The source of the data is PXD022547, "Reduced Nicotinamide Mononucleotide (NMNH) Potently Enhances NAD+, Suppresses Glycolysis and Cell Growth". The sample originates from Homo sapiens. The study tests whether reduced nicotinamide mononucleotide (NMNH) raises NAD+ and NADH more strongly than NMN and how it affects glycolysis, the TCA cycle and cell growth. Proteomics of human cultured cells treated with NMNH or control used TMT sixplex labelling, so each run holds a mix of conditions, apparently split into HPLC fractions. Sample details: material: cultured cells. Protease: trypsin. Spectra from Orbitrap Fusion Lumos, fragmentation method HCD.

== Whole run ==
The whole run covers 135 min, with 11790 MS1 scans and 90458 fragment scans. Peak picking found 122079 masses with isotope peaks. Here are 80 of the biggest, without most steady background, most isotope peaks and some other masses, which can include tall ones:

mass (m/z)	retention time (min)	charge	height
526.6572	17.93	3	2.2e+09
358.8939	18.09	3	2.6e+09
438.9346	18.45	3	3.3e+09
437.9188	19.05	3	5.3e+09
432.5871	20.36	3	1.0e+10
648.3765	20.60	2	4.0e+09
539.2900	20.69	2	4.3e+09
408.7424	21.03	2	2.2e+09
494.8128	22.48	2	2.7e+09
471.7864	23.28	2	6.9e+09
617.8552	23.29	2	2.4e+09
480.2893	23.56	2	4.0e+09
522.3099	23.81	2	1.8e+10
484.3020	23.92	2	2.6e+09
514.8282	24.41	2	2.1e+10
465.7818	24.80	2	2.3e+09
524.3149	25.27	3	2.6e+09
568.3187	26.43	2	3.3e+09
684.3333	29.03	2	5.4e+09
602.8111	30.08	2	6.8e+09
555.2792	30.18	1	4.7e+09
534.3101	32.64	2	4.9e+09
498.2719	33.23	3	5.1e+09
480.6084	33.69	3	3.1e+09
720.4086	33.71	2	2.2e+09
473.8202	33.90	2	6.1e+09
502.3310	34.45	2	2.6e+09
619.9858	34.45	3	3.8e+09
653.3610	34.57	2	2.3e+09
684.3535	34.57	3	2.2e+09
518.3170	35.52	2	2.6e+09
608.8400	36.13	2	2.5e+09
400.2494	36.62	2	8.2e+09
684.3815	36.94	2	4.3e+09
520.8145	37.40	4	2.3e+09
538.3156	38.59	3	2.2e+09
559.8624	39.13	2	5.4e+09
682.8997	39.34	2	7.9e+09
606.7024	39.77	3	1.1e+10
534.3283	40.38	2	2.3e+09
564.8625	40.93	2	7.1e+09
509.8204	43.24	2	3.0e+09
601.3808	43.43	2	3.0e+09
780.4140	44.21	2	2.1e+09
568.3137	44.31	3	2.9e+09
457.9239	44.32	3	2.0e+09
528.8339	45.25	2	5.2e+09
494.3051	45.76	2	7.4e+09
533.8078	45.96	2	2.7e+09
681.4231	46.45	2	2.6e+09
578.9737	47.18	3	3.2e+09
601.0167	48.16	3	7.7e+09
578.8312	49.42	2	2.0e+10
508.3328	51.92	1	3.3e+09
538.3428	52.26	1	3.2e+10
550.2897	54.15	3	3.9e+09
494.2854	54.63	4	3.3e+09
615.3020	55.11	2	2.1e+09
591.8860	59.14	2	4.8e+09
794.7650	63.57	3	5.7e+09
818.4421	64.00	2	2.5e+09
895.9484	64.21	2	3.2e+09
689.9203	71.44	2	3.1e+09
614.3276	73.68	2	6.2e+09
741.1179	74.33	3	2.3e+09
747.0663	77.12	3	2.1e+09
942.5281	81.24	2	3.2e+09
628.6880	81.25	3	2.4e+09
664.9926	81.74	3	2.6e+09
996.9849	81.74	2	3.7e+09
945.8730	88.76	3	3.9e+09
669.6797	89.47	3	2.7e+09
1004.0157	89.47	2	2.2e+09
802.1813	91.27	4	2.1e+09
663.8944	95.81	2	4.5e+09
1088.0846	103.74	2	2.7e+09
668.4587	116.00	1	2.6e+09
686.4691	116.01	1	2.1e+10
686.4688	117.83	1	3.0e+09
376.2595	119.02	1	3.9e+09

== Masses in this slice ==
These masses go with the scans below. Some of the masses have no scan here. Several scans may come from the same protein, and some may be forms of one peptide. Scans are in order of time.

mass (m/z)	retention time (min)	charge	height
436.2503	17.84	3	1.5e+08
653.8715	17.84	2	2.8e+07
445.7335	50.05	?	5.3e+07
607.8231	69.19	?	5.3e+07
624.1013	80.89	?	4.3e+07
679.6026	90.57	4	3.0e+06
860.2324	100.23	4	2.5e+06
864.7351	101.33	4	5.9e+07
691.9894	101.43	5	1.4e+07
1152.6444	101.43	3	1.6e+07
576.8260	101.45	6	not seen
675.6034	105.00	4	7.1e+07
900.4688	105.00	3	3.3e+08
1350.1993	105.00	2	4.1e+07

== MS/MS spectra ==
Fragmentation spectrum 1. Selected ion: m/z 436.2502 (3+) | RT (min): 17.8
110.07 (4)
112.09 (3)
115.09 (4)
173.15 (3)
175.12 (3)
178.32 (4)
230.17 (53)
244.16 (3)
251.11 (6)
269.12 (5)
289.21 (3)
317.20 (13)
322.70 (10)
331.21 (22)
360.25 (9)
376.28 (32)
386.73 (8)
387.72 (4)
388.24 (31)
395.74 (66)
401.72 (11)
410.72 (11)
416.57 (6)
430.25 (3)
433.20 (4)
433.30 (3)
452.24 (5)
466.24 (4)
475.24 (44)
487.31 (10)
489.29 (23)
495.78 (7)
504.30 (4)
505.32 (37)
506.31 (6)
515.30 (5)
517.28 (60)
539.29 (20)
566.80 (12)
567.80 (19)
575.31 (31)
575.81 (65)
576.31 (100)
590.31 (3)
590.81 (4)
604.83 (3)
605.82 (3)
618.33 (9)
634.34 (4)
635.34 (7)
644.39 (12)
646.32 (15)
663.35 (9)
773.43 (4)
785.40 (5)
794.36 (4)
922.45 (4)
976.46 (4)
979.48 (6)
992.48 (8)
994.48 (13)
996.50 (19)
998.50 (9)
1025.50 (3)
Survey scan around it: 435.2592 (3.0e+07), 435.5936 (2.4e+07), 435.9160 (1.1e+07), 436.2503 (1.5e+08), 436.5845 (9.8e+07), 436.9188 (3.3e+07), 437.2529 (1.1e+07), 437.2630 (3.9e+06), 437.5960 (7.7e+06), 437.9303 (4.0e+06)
Top hit: (+229.16)-SAEEREK(+229.16)
Reliability: very strong, 99%
Protein: T-complex protein 1 subunit zeta (CCT6A, P40227)
Matched peaks: 112.09 (Imm-R-NH3), 230.17 (cleaved tag), 244.16 (y2-H2O++), 289.21 (a1), 317.20 (b1), 322.70 (y3-NH3++), 331.21 (y3++), 360.25 (a2), 376.28 (y1), 386.73 (y4-H2O++), 388.24 (b2), 395.74 (y4++), 401.72 (b5++), 430.25 (precursor-H2O+++), 466.24 (b6++), 487.31 (y2-H2O), 489.29 (a3), 495.78 (y6++), 505.32 (y2), 517.28 (b3), 618.33 (a4), 644.39 (y3-NH3), 646.32 (b4), 773.43 (y4-NH3), 785.40 (b5-NH3)

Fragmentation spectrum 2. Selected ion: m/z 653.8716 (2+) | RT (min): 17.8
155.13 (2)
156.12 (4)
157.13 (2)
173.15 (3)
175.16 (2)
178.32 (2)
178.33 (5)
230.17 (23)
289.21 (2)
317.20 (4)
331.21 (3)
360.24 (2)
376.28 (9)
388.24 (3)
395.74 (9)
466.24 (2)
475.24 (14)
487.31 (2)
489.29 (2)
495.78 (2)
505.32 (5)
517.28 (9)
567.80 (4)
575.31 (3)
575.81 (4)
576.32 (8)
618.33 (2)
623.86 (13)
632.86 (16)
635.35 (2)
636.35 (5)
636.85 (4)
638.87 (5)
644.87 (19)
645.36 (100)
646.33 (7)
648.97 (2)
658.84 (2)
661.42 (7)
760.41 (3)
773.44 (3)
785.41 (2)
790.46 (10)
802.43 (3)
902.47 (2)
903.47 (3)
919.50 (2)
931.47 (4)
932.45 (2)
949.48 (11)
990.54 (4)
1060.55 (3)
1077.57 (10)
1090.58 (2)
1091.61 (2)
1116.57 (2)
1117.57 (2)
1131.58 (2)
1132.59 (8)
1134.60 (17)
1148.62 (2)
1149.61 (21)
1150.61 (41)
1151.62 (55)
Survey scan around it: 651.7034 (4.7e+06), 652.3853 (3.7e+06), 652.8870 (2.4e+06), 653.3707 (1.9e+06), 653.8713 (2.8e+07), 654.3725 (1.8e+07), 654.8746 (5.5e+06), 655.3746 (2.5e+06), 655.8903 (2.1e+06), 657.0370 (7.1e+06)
Same neutral mass as scan 1, at another charge and at about the same time. The peaks in common include that scan's b2, b3, b4, b6++, y1, y2, y4++ and y6++.
Top hit: (+229.16)-SAEEREK(+229.16)
Reliability: very strong, 99%
Protein: T-complex protein 1 subunit zeta (CCT6A, P40227)
Matched peaks: 230.17 (cleaved tag), 289.21 (a1), 317.20 (b1), 360.24 (a2), 376.28 (y1), 388.24 (b2), 395.74 (y4++), 466.24 (b6++), 487.31 (y2-H2O), 489.29 (a3), 495.78 (y6++), 505.32 (y2), 517.28 (b3), 618.33 (a4), 644.87 (precursor-H2O++), 645.36 (precursor-NH3++), 646.33 (b4), 661.42 (y3), 773.44 (y4-NH3), 785.41 (b5-NH3), 790.46 (y4), 802.43 (b5), 902.47 (y5-NH3), 903.47 (a6), 919.50 (y5), 931.47 (b6), 990.54 (y6)

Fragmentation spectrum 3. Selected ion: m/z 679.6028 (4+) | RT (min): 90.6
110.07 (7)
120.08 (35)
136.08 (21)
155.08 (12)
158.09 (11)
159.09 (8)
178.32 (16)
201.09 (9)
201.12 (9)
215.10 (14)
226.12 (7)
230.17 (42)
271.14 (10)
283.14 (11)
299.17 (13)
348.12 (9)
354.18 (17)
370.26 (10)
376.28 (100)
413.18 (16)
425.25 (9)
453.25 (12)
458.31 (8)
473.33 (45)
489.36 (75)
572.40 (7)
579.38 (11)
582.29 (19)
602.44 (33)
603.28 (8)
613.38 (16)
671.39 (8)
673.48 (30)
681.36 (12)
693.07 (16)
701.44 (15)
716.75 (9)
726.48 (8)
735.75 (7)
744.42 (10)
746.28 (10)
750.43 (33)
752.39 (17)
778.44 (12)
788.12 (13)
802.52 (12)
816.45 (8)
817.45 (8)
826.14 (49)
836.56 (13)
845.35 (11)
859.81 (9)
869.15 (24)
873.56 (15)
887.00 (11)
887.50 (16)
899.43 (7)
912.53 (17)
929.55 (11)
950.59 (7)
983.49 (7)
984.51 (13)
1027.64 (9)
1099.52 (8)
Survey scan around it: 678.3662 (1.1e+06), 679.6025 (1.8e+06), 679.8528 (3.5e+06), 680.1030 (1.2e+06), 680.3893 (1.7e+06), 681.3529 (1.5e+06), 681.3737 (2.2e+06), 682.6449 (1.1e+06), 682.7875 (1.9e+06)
Top hit: NAIDDGC(+57.02)VVPGAGAVEVAM(+15.99)AEALIK(+229.16)
Reliability: moderate, 70%
Alternatives: NAIDDGC(+57.02)VVP(+15.99)GAGAVEVAMAEALIK(+229.16) [very weak, 20%]
Protein: T-complex protein 1 subunit zeta (CCT6A, P40227)
Matched peaks for the first candidate: 158.09 (a2), 226.12 (internal PGA), 230.17 (cleaved tag), 283.14 (internal PGAG), 299.17 (b3), 348.12 (internal M(+15.99)AE), 354.18 (internal PGAGA), 376.28 (y1), 453.25 (internal PGAGAV), 489.36 (y2), 602.44 (y3), 673.48 (y4), 746.28 (b7), 802.52 (y5), 845.35 (b8), 873.56 (y6), 1027.64 (y8-CH4SO)

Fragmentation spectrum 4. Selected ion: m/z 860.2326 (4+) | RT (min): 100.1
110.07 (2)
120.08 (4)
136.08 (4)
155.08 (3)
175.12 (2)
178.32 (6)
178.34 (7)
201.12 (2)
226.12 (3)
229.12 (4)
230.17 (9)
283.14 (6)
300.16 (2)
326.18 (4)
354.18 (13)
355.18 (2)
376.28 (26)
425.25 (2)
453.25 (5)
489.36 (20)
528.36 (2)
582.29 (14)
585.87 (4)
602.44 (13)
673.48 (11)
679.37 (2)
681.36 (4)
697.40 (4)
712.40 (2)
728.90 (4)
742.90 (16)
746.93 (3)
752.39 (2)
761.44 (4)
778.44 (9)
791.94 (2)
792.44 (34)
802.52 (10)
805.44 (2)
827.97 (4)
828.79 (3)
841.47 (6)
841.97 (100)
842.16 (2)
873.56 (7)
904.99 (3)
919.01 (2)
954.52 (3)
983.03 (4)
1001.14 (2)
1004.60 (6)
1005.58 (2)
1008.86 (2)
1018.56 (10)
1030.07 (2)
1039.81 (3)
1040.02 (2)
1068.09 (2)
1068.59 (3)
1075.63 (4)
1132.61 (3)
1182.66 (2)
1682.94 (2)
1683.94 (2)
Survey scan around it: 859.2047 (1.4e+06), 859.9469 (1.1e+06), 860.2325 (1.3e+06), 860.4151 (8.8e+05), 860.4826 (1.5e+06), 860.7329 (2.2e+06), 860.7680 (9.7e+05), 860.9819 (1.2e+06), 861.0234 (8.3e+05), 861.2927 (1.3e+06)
Top hit: (+229.16)-AVK(+229.16)NAIDD(-18.01)GC(+57.02)VVPGAGAVEVAMAEALIK(+229.16)
Reliability: moderate, 80%
Alternatives: (+229.16)-AVK(+229.16)NAID(-18.01)DGC(+57.02)VVPGAGAVEVAMAEALIK(+229.16) [very weak, 5%]; something unlisted [very weak, 15%]
Protein: T-complex protein 1 subunit zeta (CCT6A, P40227)
Matched peaks for the first candidate: 155.08 (internal PG), 201.12 (internal ID-CO), 226.12 (internal PGA), 229.12 (internal ID), 230.17 (cleaved tag), 283.14 (internal PGAG), 300.16 (internal AID), 354.18 (internal PGAGA), 376.28 (y1), 453.25 (internal PGAGAV), 489.36 (y2), 585.87 (b7++), 602.44 (y3), 673.48 (y4), 742.90 (b10++), 792.44 (b11++), 802.52 (y5), 841.97 (b12++), 873.56 (y6), 919.01 (b14++), 954.52 (b15++), 983.03 (b16++), 1004.60 (y7), 1018.56 (b17++), 1068.09 (b18++), 1068.59 (b18++ isotope), 1075.63 (y8), 1132.61 (b19++), 1682.94 (b12), 1683.94 (b12 isotope)

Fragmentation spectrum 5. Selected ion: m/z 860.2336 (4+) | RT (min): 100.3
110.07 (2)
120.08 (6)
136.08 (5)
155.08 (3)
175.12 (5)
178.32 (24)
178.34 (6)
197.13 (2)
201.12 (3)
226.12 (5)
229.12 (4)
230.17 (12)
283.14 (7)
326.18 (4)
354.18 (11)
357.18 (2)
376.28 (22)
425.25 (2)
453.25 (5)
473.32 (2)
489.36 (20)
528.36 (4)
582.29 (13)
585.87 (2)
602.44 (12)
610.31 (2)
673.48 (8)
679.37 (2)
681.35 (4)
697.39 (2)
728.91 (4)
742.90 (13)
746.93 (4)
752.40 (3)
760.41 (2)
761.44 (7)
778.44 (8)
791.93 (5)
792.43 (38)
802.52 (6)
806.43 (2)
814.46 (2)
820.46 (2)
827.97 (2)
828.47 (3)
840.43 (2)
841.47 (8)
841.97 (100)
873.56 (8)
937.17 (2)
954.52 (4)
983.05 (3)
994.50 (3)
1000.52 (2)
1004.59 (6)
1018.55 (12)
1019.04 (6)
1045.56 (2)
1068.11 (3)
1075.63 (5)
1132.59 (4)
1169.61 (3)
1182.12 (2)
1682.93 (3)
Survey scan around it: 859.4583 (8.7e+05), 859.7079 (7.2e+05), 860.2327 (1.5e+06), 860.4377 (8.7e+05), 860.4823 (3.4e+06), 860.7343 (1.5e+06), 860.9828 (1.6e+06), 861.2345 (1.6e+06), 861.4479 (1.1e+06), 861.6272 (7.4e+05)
Top hit: (+229.16)-AVK(+229.16)NAIDD(-18.01)GC(+57.02)VVPGAGAVEVAMAEALIK(+229.16)
Reliability: moderate, 80%
Alternatives: (+229.16)-AVK(+229.16)NAID(-18.01)DGC(+57.02)VVPGAGAVEVAMAEALIK(+229.16) [very weak, 10%]; something unlisted [very weak, 10%]
Protein: T-complex protein 1 subunit zeta (CCT6A, P40227)
Matched peaks for the first candidate: 155.08 (internal PG), 197.13 (internal VP), 201.12 (internal ID-CO), 226.12 (internal PGA), 229.12 (internal ID), 230.17 (cleaved tag), 283.14 (internal PGAG), 354.18 (internal PGAGA), 357.18 (internal GAVE), 376.28 (y1), 453.25 (internal PGAGAV), 489.36 (y2), 528.36 (b6++), 585.87 (b7++), 602.44 (y3), 673.48 (y4), 742.90 (b10++), 760.41 (y26++++), 792.43 (b11++), 802.52 (y5), 841.97 (b12++), 873.56 (y6), 954.52 (b15++), 1004.59 (y7), 1018.55 (b17++), 1075.63 (y8), 1132.59 (b19++), 1682.93 (b12)

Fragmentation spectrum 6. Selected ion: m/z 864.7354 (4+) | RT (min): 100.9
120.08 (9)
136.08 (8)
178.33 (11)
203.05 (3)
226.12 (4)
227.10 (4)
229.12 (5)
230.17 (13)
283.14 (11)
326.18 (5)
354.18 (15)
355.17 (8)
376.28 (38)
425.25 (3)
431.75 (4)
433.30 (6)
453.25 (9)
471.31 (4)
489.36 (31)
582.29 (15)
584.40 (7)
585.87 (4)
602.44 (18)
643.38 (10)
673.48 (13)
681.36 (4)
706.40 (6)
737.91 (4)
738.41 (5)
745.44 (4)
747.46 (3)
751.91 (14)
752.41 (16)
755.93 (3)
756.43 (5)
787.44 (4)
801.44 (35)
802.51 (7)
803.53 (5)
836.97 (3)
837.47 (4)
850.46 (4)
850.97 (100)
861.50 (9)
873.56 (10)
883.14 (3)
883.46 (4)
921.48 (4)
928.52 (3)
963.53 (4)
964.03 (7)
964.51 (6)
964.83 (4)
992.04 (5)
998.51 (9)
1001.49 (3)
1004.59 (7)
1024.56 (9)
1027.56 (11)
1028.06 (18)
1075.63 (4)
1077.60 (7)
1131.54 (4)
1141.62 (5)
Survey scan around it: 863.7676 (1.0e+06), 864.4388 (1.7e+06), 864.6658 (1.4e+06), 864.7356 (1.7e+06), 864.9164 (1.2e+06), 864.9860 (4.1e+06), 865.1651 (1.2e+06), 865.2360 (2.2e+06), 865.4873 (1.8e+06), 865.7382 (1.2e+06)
Top hit: (+229.16)-AVK(+229.16)NAIDDGC(+57.02)VVPGAGAVEVAMAEALIK(+229.16)
Reliability: very strong, 99%
Protein: T-complex protein 1 subunit zeta (CCT6A, P40227)
Matched peaks: 226.12 (internal PGA), 229.12 (internal ID), 230.17 (cleaved tag), 283.14 (internal PGAG), 354.18 (internal PGAGA), 376.28 (y1), 453.25 (internal PGAGAV), 489.36 (y2), 585.87 (b7++), 602.44 (y3), 643.38 (b8++), 673.48 (y4), 751.91 (b10++), 752.41 (b10++ isotope), 801.44 (b11++), 850.97 (b12++), 873.56 (y6), 963.53 (b15++), 964.03 (b15++ isotope), 992.04 (b16++), 1004.59 (y7), 1027.56 (b17++), 1028.06 (b17++ isotope), 1075.63 (y8), 1141.62 (b19++)

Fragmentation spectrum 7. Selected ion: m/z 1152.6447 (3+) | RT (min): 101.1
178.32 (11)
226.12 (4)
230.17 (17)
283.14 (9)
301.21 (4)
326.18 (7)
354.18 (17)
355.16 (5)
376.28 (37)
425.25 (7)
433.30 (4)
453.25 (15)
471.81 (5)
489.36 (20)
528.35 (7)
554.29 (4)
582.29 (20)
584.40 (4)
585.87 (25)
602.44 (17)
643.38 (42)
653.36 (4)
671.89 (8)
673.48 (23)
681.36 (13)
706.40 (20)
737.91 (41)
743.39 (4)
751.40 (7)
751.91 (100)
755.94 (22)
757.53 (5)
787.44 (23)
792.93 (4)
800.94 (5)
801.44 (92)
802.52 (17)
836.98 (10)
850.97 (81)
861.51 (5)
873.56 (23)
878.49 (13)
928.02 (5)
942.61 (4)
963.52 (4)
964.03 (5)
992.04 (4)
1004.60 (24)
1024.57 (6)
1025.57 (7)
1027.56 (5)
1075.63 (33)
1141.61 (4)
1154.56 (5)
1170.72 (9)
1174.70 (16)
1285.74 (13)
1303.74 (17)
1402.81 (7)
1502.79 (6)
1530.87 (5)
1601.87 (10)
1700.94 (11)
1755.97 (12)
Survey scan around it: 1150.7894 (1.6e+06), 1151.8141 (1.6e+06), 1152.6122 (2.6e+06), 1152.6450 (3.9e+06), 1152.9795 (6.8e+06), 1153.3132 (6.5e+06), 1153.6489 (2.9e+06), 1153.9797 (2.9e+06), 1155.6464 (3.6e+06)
The same neutral mass as scan 6, at another charge and at about the same time. The peaks in common include scan 6's b19++, y1, y2, y3, y4, y6, y7 and y8.
Top hit: (+229.16)-AVK(+229.16)NAIDDGC(+57.02)VVPGAGAVEVAMAEALIK(+229.16)
Reliability: very strong, 99%
Protein: T-complex protein 1 subunit zeta (CCT6A, P40227)
Matched peaks: 226.12 (internal PGA), 230.17 (cleaved tag), 283.14 (internal PGAG), 301.21 (b1), 354.18 (internal PGAGA), 376.28 (y1), 453.25 (internal PGAGAV), 471.81 (b5++), 489.36 (y2), 528.35 (b6++), 585.87 (b7++), 602.44 (y3), 643.38 (b8++), 671.89 (b9++), 673.48 (y4), 743.39 (b10-NH3++), 751.91 (b10++), 757.53 (b3), 792.93 (b11-NH3++), 801.44 (b11++), 802.52 (y5), 850.97 (b12++), 873.56 (y6), 878.49 (y16++), 928.02 (b14++), 942.61 (b5), 963.52 (b15++), 992.04 (b16++), 1004.60 (y7), 1027.56 (b17++), 1075.63 (y8), 1141.61 (b19++), 1170.72 (b7), 1174.70 (y9), 1285.74 (b8), 1303.74 (y10), 1402.81 (y11), 1502.79 (b10), 1530.87 (y13), 1601.87 (b11), 1700.94 (b12), 1755.97 (y16)

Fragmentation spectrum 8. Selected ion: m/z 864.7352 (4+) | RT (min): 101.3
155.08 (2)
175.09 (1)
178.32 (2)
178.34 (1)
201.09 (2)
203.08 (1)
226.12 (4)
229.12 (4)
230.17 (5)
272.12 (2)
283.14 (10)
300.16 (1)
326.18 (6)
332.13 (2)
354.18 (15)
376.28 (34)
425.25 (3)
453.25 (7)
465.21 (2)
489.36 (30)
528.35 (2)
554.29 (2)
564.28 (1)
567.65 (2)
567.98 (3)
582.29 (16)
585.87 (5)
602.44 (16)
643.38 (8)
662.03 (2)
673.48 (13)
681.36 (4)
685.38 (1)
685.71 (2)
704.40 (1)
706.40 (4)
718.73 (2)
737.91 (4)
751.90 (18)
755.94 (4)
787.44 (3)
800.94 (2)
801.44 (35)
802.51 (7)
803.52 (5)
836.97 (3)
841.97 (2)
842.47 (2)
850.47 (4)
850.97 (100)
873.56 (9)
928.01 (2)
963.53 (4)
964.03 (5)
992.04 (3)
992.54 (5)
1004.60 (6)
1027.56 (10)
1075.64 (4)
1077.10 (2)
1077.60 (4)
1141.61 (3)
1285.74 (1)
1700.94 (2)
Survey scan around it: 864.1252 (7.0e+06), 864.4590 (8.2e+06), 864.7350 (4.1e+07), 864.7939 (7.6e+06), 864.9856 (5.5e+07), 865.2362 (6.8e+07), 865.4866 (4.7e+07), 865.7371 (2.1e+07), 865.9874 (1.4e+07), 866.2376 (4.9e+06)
The same neutral mass as scan 7, at another charge and at about the same time. Recurring here: scan 7's b19++, y1, y2, y3, y4, y6, y7 and y8.
Top hit: (+229.16)-AVK(+229.16)NAIDDGC(+57.02)VVPGAGAVEVAMAEALIK(+229.16)
Reliability: very strong, 99%
Protein: T-complex protein 1 subunit zeta (CCT6A, P40227)
Matched peaks: 155.08 (internal PG), 175.09 (internal AM-CO), 201.09 (internal AE), 203.08 (internal AM), 226.12 (internal PGA), 229.12 (internal ID), 230.17 (cleaved tag), 272.12 (internal AEA), 283.14 (internal PGAG), 300.16 (internal AID), 332.13 (internal MAE), 354.18 (internal PGAGA), 376.28 (y1), 453.25 (internal PGAGAV), 489.36 (y2), 528.35 (b6++), 585.87 (b7++), 602.44 (y3), 643.38 (b8++), 673.48 (y4), 751.90 (b10++), 801.44 (b11++), 841.97 (b12-H2O++), 842.47 (b12-H2O++ isotope), 850.97 (b12++), 873.56 (y6), 928.01 (b14++), 963.53 (b15++), 964.03 (b15++ isotope), 992.04 (b16++), 992.54 (b16++ isotope), 1004.60 (y7), 1027.56 (b17++), 1075.64 (y8), 1077.10 (b18++), 1077.60 (b18++ isotope), 1141.61 (b19++), 1700.94 (b12)

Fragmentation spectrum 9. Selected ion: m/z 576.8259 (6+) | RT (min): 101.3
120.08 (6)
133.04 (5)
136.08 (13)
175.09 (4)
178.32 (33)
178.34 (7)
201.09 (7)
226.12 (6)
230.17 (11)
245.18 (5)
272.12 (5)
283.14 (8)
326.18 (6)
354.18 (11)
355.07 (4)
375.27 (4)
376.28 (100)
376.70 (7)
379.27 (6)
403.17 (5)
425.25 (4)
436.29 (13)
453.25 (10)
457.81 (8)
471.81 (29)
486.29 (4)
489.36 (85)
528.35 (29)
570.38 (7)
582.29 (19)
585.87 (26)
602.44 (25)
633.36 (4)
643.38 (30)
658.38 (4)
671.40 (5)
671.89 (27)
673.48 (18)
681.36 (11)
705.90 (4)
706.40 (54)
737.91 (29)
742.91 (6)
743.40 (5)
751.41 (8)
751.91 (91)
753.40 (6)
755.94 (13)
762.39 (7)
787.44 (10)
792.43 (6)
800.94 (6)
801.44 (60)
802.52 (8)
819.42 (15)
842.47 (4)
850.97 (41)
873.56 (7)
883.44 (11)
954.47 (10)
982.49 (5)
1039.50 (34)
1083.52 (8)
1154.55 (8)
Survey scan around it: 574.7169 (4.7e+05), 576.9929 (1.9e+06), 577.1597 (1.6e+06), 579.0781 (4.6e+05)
Same neutral mass as scan 8, at another charge and at about the same time. Recurring here: scan 8's b10++, b11++, b12++, y1, y2, y3, y4 and y6.
Top hit: (+229.16)-AVK(+229.16)NAIDDGC(+57.02)VVPGAGAVEVAMAEALIK(+229.16)
Reliability: very strong, 99%
Protein: T-complex protein 1 subunit zeta (CCT6A, P40227)
Matched peaks: 133.04 (Imm-C(cam)), 201.09 (internal AE), 226.12 (internal PGA), 230.17 (cleaved tag), 245.18 (y2++), 272.12 (internal AEA), 283.14 (internal PGAG), 354.18 (internal PGAGA), 376.28 (y1), 379.27 (b3++), 403.17 (internal AMAE), 436.29 (b4++), 453.25 (internal PGAGAV), 471.81 (b5++), 489.36 (y2), 528.35 (b6++), 585.87 (b7++), 602.44 (y3), 643.38 (b8++), 671.89 (b9++), 673.48 (y4), 743.40 (b10-NH3++), 751.91 (b10++), 792.43 (b11-H2O++), 801.44 (b11++), 802.52 (y5), 850.97 (b12++), 873.56 (y6)

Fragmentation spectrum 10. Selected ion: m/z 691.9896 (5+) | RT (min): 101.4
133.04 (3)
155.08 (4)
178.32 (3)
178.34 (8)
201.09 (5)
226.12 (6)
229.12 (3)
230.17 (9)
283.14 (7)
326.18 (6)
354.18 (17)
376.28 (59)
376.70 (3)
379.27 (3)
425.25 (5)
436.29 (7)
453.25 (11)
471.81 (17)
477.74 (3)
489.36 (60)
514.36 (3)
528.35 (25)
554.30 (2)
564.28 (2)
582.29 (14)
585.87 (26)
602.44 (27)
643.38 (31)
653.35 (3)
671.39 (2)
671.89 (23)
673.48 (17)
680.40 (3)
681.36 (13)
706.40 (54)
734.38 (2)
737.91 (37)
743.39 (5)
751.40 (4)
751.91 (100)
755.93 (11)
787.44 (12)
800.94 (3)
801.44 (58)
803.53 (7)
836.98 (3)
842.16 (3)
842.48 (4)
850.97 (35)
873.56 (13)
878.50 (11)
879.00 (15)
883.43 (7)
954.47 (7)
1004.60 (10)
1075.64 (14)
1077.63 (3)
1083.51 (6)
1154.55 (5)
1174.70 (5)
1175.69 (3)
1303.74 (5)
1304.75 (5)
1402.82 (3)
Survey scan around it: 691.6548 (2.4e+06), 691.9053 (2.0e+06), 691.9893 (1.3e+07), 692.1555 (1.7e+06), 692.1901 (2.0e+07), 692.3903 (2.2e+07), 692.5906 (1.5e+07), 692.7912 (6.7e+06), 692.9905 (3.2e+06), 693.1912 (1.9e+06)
The same neutral mass as scan 8, at another charge and at about the same time. The peaks in common include that scan's b12++, y1, y2, y3, y4, y6, y7 and y8.
Top hit: (+229.16)-AVK(+229.16)NAIDDGC(+57.02)VVPGAGAVEVAMAEALIK(+229.16)
Reliability: very strong, 99%
Protein: T-complex protein 1 subunit zeta (CCT6A, P40227)
Matched peaks: 133.04 (Imm-C(cam)), 155.08 (internal PG), 201.09 (internal AE), 226.12 (internal PGA), 229.12 (internal ID), 230.17 (cleaved tag), 283.14 (internal PGAG), 354.18 (internal PGAGA), 376.28 (y1), 379.27 (b3++), 436.29 (b4++), 453.25 (internal PGAGAV), 471.81 (b5++), 489.36 (y2), 528.35 (b6++), 585.87 (b7++), 602.44 (y3), 643.38 (b8++), 671.89 (b9++), 673.48 (y4), 743.39 (b10-NH3++), 751.91 (b10++), 801.44 (b11++), 850.97 (b12++), 873.56 (y6), 878.50 (y16++), 879.00 (y16++ isotope), 1004.60 (y7), 1075.64 (y8), 1174.70 (y9), 1402.82 (y11)

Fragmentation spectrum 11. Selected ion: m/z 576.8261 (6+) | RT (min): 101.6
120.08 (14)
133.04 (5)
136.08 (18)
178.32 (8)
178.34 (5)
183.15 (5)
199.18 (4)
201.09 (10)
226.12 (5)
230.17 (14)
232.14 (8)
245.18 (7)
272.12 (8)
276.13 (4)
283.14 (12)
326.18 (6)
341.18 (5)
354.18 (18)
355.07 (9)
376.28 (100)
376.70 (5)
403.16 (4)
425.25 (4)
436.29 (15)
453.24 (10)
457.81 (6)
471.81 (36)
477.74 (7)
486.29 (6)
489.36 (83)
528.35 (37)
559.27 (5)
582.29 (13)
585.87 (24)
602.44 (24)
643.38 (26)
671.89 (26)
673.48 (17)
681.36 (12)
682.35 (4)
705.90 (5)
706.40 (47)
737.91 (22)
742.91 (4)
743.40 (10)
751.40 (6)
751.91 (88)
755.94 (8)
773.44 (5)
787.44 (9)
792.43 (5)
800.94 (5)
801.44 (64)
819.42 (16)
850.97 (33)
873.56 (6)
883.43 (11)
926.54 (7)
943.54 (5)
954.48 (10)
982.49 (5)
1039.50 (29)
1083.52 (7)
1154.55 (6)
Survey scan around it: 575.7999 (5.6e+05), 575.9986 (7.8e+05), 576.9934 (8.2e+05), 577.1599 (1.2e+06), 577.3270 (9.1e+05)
The same neutral mass as scan 6, at another charge. Shared peaks include scan 6's b10++, b11++, b12++, y1, y2, y3, y4 and y6.
Top hit: (+229.16)-AVK(+229.16)NAIDDGC(+57.02)VVPGAGAVEVAMAEALIK(+229.16)
Reliability: very strong, 99%
Protein: T-complex protein 1 subunit zeta (CCT6A, P40227)
Matched peaks: 133.04 (Imm-C(cam)), 201.09 (internal AE), 226.12 (internal PGA), 230.17 (cleaved tag), 245.18 (y2++), 272.12 (internal AEA), 283.14 (internal PGAG), 354.18 (internal PGAGA), 376.28 (y1), 403.16 (internal AMAE), 436.29 (b4++), 453.24 (internal PGAGAV), 471.81 (b5++), 489.36 (y2), 528.35 (b6++), 585.87 (b7++), 602.44 (y3), 643.38 (b8++), 671.89 (b9++), 673.48 (y4), 751.91 (b10++), 792.43 (b11-H2O++), 801.44 (b11++), 850.97 (b12++), 873.56 (y6)

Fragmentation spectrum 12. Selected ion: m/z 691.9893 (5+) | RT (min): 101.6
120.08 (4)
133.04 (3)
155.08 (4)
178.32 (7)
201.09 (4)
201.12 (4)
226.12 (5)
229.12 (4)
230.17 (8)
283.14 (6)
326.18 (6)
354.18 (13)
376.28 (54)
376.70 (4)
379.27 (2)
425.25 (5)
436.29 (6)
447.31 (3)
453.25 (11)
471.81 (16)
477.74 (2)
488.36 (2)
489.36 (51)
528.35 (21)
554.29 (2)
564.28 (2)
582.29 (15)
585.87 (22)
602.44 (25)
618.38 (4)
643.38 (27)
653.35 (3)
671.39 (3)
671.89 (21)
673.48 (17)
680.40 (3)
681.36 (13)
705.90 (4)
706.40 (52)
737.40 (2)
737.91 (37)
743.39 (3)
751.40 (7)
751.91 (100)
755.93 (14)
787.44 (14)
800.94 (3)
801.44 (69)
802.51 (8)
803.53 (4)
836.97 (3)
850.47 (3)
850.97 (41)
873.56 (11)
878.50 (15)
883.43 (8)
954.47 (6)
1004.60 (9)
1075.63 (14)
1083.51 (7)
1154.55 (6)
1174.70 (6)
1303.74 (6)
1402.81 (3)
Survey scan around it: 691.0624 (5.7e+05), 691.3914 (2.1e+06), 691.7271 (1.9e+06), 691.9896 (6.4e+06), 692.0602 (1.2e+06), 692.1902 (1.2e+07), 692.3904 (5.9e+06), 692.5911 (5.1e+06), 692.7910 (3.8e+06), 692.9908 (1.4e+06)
Same precursor as scan 10 and at about the same time. The peaks in common include that scan's y3, y4, y6, y7, y8, y9, y11 and y16++.
Top hit: (+229.16)-AVK(+229.16)NAIDDGC(+57.02)VVPGAGAVEVAMAEALIK(+229.16)
Reliability: very strong, 99%
Protein: T-complex protein 1 subunit zeta (CCT6A, P40227)
Matched peaks: 133.04 (Imm-C(cam)), 155.08 (internal PG), 201.09 (internal AE), 201.12 (internal ID-CO), 226.12 (internal PGA), 229.12 (internal ID), 230.17 (cleaved tag), 283.14 (internal PGAG), 354.18 (internal PGAGA), 376.28 (y1), 379.27 (b3++), 436.29 (b4++), 453.25 (internal PGAGAV), 471.81 (b5++), 489.36 (y2), 528.35 (b6++), 585.87 (b7++), 602.44 (y3), 643.38 (b8++), 671.89 (b9++), 673.48 (y4), 743.39 (b10-NH3++), 751.91 (b10++), 801.44 (b11++), 850.97 (b12++), 873.56 (y6), 878.50 (y16++), 1004.60 (y7), 1075.63 (y8), 1174.70 (y9), 1303.74 (y10), 1402.81 (y11)

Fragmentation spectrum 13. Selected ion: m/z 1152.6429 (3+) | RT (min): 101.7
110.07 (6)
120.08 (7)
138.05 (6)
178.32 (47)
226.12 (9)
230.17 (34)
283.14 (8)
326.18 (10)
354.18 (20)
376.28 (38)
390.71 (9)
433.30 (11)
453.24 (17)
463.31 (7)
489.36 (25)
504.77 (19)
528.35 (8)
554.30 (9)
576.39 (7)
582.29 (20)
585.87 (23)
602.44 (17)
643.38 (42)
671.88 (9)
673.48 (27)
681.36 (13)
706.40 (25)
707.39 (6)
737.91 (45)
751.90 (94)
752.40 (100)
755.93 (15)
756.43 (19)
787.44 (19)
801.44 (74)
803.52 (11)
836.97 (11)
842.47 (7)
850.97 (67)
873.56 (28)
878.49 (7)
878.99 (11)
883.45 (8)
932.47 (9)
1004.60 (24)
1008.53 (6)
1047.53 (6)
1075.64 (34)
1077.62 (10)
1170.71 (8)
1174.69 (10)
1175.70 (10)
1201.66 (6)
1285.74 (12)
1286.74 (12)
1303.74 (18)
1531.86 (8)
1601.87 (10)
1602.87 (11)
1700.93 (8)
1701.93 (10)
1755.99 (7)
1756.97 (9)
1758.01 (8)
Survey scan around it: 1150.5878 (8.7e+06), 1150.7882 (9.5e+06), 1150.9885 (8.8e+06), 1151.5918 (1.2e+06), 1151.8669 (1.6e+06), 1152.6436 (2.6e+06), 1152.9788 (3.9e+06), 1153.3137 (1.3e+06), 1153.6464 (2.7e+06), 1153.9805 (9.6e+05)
Same neutral mass as scan 12, at another charge and at about the same time. The peaks in common include that scan's y2, y3, y4, y6, y7, y8, y10 and y16++.
Top hit: (+229.16)-AVK(+229.16)NAIDDGC(+57.02)VVPGAGAVEVAMAEALIK(+229.16)
Reliability: very strong, 99%
Protein: T-complex protein 1 subunit zeta (CCT6A, P40227)
Matched peaks: 226.12 (internal PGA), 230.17 (cleaved tag), 283.14 (internal PGAG), 354.18 (internal PGAGA), 376.28 (y1), 453.24 (internal PGAGAV), 489.36 (y2), 528.35 (b6++), 585.87 (b7++), 602.44 (y3), 643.38 (b8++), 671.88 (b9++), 673.48 (y4), 751.90 (b10++), 752.40 (b10++ isotope), 801.44 (b11++), 842.47 (b12-NH3++), 850.97 (b12++), 873.56 (y6), 878.49 (y16++), 878.99 (y16++ isotope), 1004.60 (y7), 1075.64 (y8), 1170.71 (b7), 1285.74 (b8), 1286.74 (b8 isotope), 1303.74 (y10), 1601.87 (b11), 1602.87 (b11 isotope), 1700.93 (b12), 1701.93 (b12 isotope), 1755.99 (y16)

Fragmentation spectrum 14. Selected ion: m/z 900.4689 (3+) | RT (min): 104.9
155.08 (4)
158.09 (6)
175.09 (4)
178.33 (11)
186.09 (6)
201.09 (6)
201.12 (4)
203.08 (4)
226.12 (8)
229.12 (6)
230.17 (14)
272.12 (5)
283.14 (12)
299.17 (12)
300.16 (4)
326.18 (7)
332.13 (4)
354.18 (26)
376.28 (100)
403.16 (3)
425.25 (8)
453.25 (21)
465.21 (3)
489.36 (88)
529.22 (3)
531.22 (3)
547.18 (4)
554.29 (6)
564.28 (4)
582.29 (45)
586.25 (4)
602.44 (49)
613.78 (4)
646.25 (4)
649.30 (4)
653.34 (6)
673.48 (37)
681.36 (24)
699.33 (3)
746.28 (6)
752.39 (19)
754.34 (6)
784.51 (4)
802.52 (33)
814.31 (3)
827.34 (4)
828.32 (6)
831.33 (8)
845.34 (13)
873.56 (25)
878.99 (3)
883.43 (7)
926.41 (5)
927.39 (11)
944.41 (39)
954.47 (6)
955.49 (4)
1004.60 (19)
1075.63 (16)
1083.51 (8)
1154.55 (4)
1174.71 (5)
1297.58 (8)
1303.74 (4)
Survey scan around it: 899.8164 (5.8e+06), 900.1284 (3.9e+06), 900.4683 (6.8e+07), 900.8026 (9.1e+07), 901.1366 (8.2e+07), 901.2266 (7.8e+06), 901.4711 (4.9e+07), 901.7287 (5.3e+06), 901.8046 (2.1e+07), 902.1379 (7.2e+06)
Against scan 13, this peptide measures about 756.52 Da lighter. Shared peaks include scan 13's y1, y2, y3, y4, y6, y7, y8 and y10. Shifted by that mass: scan 13's b8 to 529.22 (b5 here), b11 to 845.34 (b8 here), b12 to 944.41 (b9 here).
Top hit: NAIDDGC(+57.02)VVPGAGAVEVAMAEALIK(+229.16)
Reliability: very strong, 99%
Protein: T-complex protein 1 subunit zeta (CCT6A, P40227)
Matched peaks: 155.08 (internal PG), 158.09 (a2), 175.09 (internal AM-CO), 186.09 (b2), 201.09 (internal AE), 201.12 (internal ID-CO), 203.08 (internal AM), 226.12 (internal PGA), 229.12 (internal ID), 230.17 (cleaved tag), 272.12 (internal AEA), 283.14 (internal PGAG), 299.17 (b3), 300.16 (internal AID), 332.13 (internal MAE), 354.18 (internal PGAGA), 376.28 (y1), 403.16 (internal AMAE), 453.25 (internal PGAGAV), 489.36 (y2), 529.22 (b5), 586.25 (b6), 602.44 (y3), 673.48 (y4), 746.28 (b7), 784.51 (y5-H2O), 802.52 (y5), 827.34 (b8-H2O), 828.32 (b8-NH3), 845.34 (b8), 873.56 (y6), 926.41 (b9-H2O), 927.39 (b9-NH3), 944.41 (b9), 1004.60 (y7), 1075.63 (y8), 1174.71 (y9), 1297.58 (b14), 1303.74 (y10)

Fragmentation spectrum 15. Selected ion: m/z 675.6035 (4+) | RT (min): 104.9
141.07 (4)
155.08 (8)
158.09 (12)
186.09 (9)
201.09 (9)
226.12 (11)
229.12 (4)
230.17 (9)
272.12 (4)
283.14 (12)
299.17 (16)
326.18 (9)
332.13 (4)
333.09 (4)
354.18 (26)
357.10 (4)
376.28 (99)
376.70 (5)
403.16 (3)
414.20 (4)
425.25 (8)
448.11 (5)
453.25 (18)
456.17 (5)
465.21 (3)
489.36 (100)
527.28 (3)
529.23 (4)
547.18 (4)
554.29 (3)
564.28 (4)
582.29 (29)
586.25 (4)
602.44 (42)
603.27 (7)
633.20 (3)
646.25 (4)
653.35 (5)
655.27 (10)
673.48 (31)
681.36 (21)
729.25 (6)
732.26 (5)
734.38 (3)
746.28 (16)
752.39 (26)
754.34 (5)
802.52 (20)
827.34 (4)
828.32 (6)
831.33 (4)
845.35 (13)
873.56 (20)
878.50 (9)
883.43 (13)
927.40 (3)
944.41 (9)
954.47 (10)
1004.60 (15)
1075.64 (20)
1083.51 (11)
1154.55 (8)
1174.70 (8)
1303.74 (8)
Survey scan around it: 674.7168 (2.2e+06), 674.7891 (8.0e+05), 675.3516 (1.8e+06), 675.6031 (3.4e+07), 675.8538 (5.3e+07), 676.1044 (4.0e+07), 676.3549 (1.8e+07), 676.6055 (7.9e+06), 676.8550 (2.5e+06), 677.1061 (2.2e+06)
Same neutral mass as scan 14, in a different charge state and at about the same time. The peaks in common include that scan's y3, y4, y5, y6, y7, y8, y9 and y10.
Top hit: NAIDDGC(+57.02)VVPGAGAVEVAMAEALIK(+229.16)
Reliability: very strong, 99%
Protein: T-complex protein 1 subunit zeta (CCT6A, P40227)
Matched peaks: 155.08 (internal PG), 158.09 (a2), 186.09 (b2), 201.09 (internal AE), 226.12 (internal PGA), 229.12 (internal ID), 230.17 (cleaved tag), 272.12 (internal AEA), 283.14 (internal PGAG), 299.17 (b3), 332.13 (internal MAE), 333.09 (internal DGC(+57.02)), 354.18 (internal PGAGA), 376.28 (y1), 403.16 (internal AMAE), 414.20 (b4), 448.11 (internal DDGC(+57.02)), 453.25 (internal PGAGAV), 489.36 (y2), 529.23 (b5), 586.25 (b6), 602.44 (y3), 673.48 (y4), 729.25 (b7-NH3), 746.28 (b7), 802.52 (y5), 827.34 (b8-H2O), 828.32 (b8-NH3), 845.35 (b8), 873.56 (y6), 878.50 (y16++), 944.41 (b9), 1004.60 (y7), 1075.64 (y8), 1174.70 (y9), 1303.74 (y10)

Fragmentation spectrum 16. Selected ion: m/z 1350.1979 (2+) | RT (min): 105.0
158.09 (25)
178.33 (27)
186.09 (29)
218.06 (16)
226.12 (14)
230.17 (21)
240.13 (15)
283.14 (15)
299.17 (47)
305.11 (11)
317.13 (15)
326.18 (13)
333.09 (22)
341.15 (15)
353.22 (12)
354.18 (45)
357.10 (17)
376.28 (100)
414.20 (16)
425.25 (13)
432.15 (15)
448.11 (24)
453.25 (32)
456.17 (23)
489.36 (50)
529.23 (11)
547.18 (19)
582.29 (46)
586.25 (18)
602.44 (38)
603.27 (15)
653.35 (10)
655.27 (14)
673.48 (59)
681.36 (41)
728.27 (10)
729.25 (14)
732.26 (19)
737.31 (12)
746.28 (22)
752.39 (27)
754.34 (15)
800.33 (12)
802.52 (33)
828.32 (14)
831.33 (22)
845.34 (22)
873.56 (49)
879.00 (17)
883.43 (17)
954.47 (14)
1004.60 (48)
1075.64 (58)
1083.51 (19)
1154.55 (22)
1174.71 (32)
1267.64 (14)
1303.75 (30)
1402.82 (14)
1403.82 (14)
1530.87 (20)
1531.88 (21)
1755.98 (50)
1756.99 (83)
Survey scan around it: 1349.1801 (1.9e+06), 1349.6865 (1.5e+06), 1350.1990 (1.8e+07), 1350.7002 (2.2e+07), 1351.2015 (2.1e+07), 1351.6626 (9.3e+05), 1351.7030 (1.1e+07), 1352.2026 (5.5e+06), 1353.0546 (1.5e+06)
The same neutral mass as scan 14, in a different charge state and at about the same time. Shared peaks include that scan's y3, y4, y5, y6, y7, y8, y9 and y10.
Top hit: NAIDDGC(+57.02)VVPGAGAVEVAMAEALIK(+229.16)
Reliability: very strong, 99%
Protein: T-complex protein 1 subunit zeta (CCT6A, P40227)
Matched peaks: 158.09 (a2), 186.09 (b2), 218.06 (internal GC(+57.02)), 226.12 (internal PGA), 230.17 (cleaved tag), 283.14 (internal PGAG), 299.17 (b3), 317.13 (internal GC(+57.02)V), 333.09 (internal DGC(+57.02)), 353.22 (internal VVPG), 354.18 (internal PGAGA), 376.28 (y1), 414.20 (b4), 432.15 (internal DGC(+57.02)V), 448.11 (internal DDGC(+57.02)), 453.25 (internal PGAGAV), 489.36 (y2), 529.23 (b5), 586.25 (b6), 602.44 (y3), 673.48 (y4), 728.27 (b7-H2O), 729.25 (b7-NH3), 746.28 (b7), 802.52 (y5), 828.32 (b8-NH3), 845.34 (b8), 873.56 (y6), 1004.60 (y7), 1075.64 (y8), 1174.71 (y9), 1303.75 (y10), 1402.82 (y11), 1403.82 (y11 isotope), 1530.87 (y13), 1531.88 (y13 isotope), 1755.98 (y16), 1756.99 (y16 isotope)

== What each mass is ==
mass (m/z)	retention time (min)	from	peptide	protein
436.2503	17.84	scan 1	(+229.16)-SAEEREK(+229.16)	CCT6A
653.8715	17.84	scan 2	(+229.16)-SAEEREK(+229.16)	CCT6A
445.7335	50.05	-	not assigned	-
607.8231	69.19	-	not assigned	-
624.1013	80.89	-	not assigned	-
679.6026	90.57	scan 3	NAIDDGC(+57.02)VVPGAGAVEVAM(+15.99)AEALIK(+229.16) (site uncertain)	CCT6A
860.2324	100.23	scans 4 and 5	(+229.16)-AVK(+229.16)NAIDD(-18.01)GC(+57.02)VVPGAGAVEVAMAEALIK(+229.16) (site uncertain)	CCT6A
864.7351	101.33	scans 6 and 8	(+229.16)-AVK(+229.16)NAIDDGC(+57.02)VVPGAGAVEVAMAEALIK(+229.16)	CCT6A
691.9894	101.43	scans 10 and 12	(+229.16)-AVK(+229.16)NAIDDGC(+57.02)VVPGAGAVEVAMAEALIK(+229.16)	CCT6A
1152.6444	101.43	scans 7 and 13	(+229.16)-AVK(+229.16)NAIDDGC(+57.02)VVPGAGAVEVAMAEALIK(+229.16)	CCT6A
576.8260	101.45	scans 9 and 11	(+229.16)-AVK(+229.16)NAIDDGC(+57.02)VVPGAGAVEVAMAEALIK(+229.16)	CCT6A
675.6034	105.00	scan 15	NAIDDGC(+57.02)VVPGAGAVEVAMAEALIK(+229.16)	CCT6A
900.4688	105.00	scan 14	NAIDDGC(+57.02)VVPGAGAVEVAMAEALIK(+229.16)	CCT6A
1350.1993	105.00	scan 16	NAIDDGC(+57.02)VVPGAGAVEVAMAEALIK(+229.16)	CCT6A

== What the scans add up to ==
- Scans 1, 2, 3, 4, 5, 6, 7, 8, 9, 10, 11, 12, 13, 14, 15 and 16: 3 peptides of T-complex protein 1 subunit zeta (CCT6A, P40227). These scans cover residues 252-258 and 397-424 of its 531 residues.